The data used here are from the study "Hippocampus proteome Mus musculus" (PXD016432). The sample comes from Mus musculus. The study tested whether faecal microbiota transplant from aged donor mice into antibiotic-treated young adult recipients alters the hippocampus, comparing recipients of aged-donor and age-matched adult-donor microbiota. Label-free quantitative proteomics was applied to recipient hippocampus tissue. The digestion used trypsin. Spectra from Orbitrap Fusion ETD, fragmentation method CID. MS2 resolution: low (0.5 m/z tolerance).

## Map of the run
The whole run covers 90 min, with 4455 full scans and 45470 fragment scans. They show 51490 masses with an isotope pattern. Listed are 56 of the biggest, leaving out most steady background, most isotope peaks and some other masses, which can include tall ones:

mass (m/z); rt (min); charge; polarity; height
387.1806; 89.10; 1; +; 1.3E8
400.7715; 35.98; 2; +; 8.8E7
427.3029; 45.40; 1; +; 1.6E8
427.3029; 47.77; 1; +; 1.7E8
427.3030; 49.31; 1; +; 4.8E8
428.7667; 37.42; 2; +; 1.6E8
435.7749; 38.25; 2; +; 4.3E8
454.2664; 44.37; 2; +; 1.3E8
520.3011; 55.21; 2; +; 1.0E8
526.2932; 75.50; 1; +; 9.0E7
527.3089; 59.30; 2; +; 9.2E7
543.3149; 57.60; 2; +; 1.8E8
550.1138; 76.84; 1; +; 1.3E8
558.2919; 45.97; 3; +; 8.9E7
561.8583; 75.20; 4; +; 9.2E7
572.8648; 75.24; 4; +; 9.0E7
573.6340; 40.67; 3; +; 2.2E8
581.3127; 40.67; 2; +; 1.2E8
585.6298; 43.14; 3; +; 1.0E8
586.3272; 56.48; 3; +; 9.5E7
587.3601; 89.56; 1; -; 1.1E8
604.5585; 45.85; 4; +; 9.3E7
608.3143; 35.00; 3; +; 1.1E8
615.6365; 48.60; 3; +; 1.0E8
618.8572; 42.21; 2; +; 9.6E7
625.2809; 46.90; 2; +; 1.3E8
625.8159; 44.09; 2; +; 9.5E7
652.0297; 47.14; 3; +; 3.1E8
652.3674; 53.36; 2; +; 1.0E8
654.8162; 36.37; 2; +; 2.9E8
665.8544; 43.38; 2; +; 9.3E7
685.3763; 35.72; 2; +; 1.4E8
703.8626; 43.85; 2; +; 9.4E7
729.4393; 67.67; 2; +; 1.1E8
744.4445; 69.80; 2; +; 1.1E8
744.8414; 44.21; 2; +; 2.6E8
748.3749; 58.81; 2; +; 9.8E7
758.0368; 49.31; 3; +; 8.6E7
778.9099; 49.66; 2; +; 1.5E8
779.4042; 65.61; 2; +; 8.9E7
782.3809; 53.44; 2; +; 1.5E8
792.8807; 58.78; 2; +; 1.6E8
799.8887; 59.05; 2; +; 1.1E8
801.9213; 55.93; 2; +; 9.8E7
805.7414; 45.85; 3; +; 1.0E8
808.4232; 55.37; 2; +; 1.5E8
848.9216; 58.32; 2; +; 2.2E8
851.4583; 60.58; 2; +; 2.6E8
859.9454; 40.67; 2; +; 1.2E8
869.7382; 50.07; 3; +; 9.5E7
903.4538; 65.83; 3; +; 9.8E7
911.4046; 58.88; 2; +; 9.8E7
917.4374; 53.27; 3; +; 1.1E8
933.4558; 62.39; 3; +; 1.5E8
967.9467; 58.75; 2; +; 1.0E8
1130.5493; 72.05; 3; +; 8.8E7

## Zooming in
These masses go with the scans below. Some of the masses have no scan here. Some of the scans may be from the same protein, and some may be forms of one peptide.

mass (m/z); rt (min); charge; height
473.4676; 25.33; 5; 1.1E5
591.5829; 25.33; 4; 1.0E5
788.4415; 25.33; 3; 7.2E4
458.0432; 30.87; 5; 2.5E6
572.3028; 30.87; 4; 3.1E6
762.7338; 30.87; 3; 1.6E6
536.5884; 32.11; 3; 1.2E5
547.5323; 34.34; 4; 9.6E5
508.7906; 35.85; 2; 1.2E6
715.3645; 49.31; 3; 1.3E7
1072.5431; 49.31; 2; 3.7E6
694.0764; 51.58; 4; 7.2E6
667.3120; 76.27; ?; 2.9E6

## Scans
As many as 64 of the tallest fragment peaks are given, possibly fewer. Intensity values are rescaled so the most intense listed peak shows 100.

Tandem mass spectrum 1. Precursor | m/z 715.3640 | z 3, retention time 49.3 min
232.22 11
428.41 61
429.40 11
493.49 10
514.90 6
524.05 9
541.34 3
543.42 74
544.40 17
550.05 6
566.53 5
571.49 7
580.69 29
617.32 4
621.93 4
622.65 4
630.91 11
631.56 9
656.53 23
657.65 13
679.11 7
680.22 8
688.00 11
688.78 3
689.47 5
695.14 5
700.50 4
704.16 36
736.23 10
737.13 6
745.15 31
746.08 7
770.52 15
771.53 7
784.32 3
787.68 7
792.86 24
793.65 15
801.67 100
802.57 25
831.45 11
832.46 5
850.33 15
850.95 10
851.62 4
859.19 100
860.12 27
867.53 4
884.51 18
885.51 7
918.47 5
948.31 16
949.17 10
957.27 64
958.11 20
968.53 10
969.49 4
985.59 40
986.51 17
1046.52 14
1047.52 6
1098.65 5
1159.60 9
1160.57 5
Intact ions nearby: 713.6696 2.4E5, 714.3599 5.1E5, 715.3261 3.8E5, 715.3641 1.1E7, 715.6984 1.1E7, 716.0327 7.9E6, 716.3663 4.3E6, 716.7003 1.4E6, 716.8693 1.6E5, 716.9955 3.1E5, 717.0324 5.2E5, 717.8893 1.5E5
Best candidate: KAC[Carbamidomethyl]ADATLSQITNNIDPVGR
P(correct): 0.99
Matched peaks: 232.22 y2, 428.41 y4, 429.40 y4 M+1, 493.49 y9²⁺, 514.90 b10-H2O²⁺, 524.05 b10²⁺, 543.42 y5, 544.40 y5 M+1, 550.05 y10²⁺, 571.49 b11-H2O²⁺, 580.69 b11²⁺, 617.32 b6, 621.93 b12-H2O²⁺, 630.91 b12²⁺, 656.53 y6, 688.00 b13²⁺, 745.15 b14²⁺, 770.52 y7, 771.53 y7 M+1, 801.67 b15²⁺, 831.45 b8, 832.46 b8 M+1, 859.19 b16²⁺, 867.53 y8-NH3, 884.51 y8, 885.51 y8 M+1, 918.47 b9, 948.31 b18-H2O²⁺, 957.27 b18²⁺, 968.53 y9-NH3, 969.49 y9-NH3 M+1, 985.59 y9, 986.51 y9 M+1, 1046.52 b10, 1047.52 b10 M+1, 1098.65 y10, 1159.60 b11, 1160.57 b11 M+1

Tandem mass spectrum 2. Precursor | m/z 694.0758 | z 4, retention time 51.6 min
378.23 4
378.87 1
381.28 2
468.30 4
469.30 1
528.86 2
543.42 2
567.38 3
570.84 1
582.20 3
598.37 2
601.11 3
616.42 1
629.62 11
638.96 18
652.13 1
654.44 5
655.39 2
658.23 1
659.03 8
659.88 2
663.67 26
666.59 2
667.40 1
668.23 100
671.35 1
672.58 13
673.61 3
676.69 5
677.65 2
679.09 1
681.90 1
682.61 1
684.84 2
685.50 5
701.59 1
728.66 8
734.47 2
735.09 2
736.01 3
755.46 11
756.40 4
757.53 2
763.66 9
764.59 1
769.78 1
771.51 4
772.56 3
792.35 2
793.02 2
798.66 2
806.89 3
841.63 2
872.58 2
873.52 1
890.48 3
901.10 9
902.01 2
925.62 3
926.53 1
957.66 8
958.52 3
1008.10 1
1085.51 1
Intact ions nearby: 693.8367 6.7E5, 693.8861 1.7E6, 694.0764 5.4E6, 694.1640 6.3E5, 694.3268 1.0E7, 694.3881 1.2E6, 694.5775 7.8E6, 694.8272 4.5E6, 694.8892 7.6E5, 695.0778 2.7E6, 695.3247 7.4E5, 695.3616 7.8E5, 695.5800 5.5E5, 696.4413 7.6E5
Best candidate: ADQELMTYSH[Carbamidomethyl]DNIIC[Carbamidomethyl]GITSVSFSK
P(correct): 0.15
Other possibilities: [Carbamidomethyl]-ADQELMTYSHDNIIC[Carbamidomethyl]GITSVSFSK - 0.10; ADQELM[Carbamidomethyl]TYSHDNIIC[Carbamidomethyl]GITSVSFSK - 0.10
Too few site-determining ions to place the modification firmly.
Matched peaks (top candidate): 378.23 y7²⁺, 468.30 y4, 469.30 y4 M+1, 543.42 y10²⁺, 567.38 y5, 654.44 y6, 655.39 y6 M+1, 755.46 y7, 756.40 y7 M+1, 925.62 y9, 926.53 y9 M+1

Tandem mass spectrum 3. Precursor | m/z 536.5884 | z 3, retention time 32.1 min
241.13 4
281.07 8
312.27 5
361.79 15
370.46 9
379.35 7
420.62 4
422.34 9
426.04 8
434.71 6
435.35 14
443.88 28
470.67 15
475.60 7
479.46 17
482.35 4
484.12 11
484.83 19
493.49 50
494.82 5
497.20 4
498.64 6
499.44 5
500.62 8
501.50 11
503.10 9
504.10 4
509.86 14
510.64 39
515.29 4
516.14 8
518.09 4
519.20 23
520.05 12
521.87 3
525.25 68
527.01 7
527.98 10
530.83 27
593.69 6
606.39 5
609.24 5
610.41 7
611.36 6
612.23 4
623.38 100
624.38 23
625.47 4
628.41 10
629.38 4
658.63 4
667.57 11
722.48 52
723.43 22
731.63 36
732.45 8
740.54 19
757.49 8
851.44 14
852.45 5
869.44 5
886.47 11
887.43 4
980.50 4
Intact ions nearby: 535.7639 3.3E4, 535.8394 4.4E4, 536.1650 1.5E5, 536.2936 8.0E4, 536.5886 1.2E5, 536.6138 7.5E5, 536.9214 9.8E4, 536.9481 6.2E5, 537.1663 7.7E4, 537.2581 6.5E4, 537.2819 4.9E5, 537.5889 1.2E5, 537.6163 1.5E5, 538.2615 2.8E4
Best candidate: [Carbamyl]-NRKDAEEWFNQK
P(correct): 0.45
Matched peaks: 361.79 y5²⁺, 370.46 b6-H2O²⁺, 379.35 b6²⁺, 443.88 b7²⁺, 527.98 b8-H2O²⁺, 530.83 precursor-H2O³⁺, 628.41 b5, 629.38 b5 M+1, 667.57 b10²⁺, 722.48 y5, 723.43 y5 M+1, 731.63 b11²⁺, 757.49 b6, 851.44 y6, 852.45 y6 M+1, 886.47 b7, 887.43 b7 M+1, 980.50 y7

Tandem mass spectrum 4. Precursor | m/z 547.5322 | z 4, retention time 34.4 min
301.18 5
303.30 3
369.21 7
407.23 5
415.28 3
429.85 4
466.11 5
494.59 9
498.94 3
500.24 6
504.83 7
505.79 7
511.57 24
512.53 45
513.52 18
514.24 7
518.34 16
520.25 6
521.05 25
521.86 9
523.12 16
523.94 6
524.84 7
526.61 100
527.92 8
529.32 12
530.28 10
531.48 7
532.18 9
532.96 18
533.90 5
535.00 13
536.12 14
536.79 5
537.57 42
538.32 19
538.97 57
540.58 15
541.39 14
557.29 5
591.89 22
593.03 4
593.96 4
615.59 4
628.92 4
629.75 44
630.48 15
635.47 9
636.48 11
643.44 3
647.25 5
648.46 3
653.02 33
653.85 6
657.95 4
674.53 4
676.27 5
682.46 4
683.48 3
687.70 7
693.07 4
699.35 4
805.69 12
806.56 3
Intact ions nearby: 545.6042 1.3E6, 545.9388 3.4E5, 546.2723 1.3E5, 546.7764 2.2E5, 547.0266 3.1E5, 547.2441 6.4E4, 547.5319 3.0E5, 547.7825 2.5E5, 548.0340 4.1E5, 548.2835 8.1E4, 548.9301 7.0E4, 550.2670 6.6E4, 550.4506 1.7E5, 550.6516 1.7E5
Best candidate: [Carbamidomethyl]-DQNYPGAIAIHHPNVAEKR
P(correct): 0.30
Matched peaks: 301.18 b2, 303.30 y2, 494.59 b9²⁺, 537.57 y15³⁺, 591.89 y16³⁺ or y10-H2O²⁺, 629.75 y17³⁺, 636.48 y11²⁺, 805.69 y15²⁺

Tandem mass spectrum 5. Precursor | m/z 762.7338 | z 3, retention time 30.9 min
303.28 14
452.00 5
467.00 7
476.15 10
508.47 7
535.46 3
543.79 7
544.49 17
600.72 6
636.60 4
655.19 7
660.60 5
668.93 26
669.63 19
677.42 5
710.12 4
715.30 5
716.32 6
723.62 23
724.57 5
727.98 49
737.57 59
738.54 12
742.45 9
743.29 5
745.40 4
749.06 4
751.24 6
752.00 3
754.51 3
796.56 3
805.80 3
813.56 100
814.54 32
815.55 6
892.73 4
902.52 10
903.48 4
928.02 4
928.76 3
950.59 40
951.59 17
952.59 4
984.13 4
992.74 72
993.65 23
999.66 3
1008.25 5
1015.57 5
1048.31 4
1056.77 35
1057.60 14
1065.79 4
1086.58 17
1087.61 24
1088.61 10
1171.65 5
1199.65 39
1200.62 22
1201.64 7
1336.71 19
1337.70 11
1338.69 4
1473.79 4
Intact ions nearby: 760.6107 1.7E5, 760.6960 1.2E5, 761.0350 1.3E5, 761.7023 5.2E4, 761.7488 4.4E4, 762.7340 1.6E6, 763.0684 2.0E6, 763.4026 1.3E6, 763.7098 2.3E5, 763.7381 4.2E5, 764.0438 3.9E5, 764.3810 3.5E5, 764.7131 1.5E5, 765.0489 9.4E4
Best candidate: RDQNYPGAIAIHHPNVAEKR
P(correct): 0.99
Matched peaks: 303.28 y2, 452.00 b8²⁺, 476.15 y8²⁺, 508.47 b9²⁺, 543.79 b10²⁺, 636.60 y11²⁺, 668.93 b12²⁺, 677.42 b5, 716.32 y6, 737.57 b13²⁺, 813.56 y7, 814.54 y7 M+1, 892.73 b16²⁺, 902.52 b8, 903.48 b8 M+1, 928.02 b17²⁺, 950.59 y8, 951.59 y8 M+1, 992.74 b18²⁺, 1008.25 y18²⁺, 1015.57 b9, 1056.77 b19²⁺, 1065.79 y19²⁺, 1086.58 b10, 1087.61 y9, 1088.61 y9 M+1, 1199.65 b11, 1336.71 b12, 1337.70 b12 M+1, 1473.79 b13

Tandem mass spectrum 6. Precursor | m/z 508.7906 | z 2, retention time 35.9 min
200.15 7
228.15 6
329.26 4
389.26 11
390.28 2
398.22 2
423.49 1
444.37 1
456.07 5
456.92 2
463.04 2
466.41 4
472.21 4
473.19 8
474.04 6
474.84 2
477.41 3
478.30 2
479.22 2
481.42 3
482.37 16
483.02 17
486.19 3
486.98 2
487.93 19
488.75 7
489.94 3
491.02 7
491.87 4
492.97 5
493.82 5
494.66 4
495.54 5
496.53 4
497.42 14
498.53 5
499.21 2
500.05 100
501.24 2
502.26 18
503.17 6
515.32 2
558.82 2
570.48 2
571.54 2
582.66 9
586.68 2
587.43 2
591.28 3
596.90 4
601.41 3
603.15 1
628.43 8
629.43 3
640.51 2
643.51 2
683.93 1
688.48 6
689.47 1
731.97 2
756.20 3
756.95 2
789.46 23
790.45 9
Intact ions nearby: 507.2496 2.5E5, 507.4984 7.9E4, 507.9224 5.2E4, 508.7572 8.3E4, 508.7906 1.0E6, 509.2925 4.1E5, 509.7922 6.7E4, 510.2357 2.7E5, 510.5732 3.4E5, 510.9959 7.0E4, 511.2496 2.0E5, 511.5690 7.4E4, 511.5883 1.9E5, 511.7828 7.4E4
Best candidate: EASTQKKPK
P(correct): 0.40
Other possibilities: LGNETLLRT - 0.10
Different peptides fit this precursor.
Matched peaks (top candidate): 389.26 b4, 390.28 b4 M+1, 482.37 y4-H2O, 500.05 precursor-H2O²⁺

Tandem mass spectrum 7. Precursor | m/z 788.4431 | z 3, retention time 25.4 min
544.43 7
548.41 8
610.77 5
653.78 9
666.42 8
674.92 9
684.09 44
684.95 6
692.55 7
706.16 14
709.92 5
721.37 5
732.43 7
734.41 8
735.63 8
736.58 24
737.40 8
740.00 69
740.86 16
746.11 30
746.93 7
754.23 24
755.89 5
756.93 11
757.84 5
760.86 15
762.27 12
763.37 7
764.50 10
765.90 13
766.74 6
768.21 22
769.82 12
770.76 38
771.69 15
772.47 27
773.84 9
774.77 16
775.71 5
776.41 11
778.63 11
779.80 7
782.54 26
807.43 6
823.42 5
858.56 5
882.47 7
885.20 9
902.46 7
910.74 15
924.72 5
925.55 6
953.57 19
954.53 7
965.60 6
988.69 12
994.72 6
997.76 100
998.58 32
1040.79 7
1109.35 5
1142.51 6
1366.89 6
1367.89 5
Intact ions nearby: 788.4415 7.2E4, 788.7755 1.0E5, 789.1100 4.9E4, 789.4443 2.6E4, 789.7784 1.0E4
Best candidate: SGPKPFSAPKPQTSPSPKPATKK
P(correct): 0.90
Matched peaks: 544.43 y5, 684.09 y13²⁺, 706.16 b14²⁺, 740.00 b22³⁺, 769.82 y7, 772.47 b8, 782.54 precursor-H2O³⁺, 910.74 b18²⁺, 953.57 y9, 954.53 y9 M+1, 988.69 y19-H2O²⁺, 994.72 b20²⁺, 997.76 y19²⁺ or b10, 1040.79 y10, 1109.35 b22²⁺, 1366.89 y13, 1367.89 y13 M+1

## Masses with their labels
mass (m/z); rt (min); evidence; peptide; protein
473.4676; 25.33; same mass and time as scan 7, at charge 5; SGPKPFSAPKPQTSPSPKPATKK; Cap1
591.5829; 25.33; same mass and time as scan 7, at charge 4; SGPKPFSAPKPQTSPSPKPATKK; Cap1
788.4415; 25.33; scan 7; SGPKPFSAPKPQTSPSPKPATKK; Cap1
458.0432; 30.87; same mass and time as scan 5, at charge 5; RDQNYPGAIAIHHPNVAEKR; Protease 1 (P15636) of Achromobacter lyticus, a contaminant
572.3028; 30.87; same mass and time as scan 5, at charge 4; RDQNYPGAIAIHHPNVAEKR; Protease 1 (P15636) of Achromobacter lyticus, a contaminant
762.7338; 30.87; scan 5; RDQNYPGAIAIHHPNVAEKR; Protease 1 (P15636) of Achromobacter lyticus, a contaminant
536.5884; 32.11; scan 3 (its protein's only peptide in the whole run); [Carbamyl]-NRKDAEEWFNQK (only a guess); Krt10 (or a close relative), if the peptide is right (rests on one peptide)
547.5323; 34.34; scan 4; [Carbamidomethyl]-DQNYPGAIAIHHPNVAEKR (only a guess); Protease 1 (P15636) of Achromobacter lyticus, a contaminant, if the peptide is right
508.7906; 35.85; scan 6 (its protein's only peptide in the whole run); EASTQKKPK (only a guess); Pramel7, if the peptide is right (rests on one peptide)
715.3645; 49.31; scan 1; KAC[Carbamidomethyl]ADATLSQITNNIDPVGR; Gnb1
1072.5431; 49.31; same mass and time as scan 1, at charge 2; KAC[Carbamidomethyl]ADATLSQITNNIDPVGR; Gnb1
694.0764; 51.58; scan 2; ADQELMTYSH[Carbamidomethyl]DNIIC[Carbamidomethyl]GITSVSFSK (only a guess); Gnb1, if the peptide is right
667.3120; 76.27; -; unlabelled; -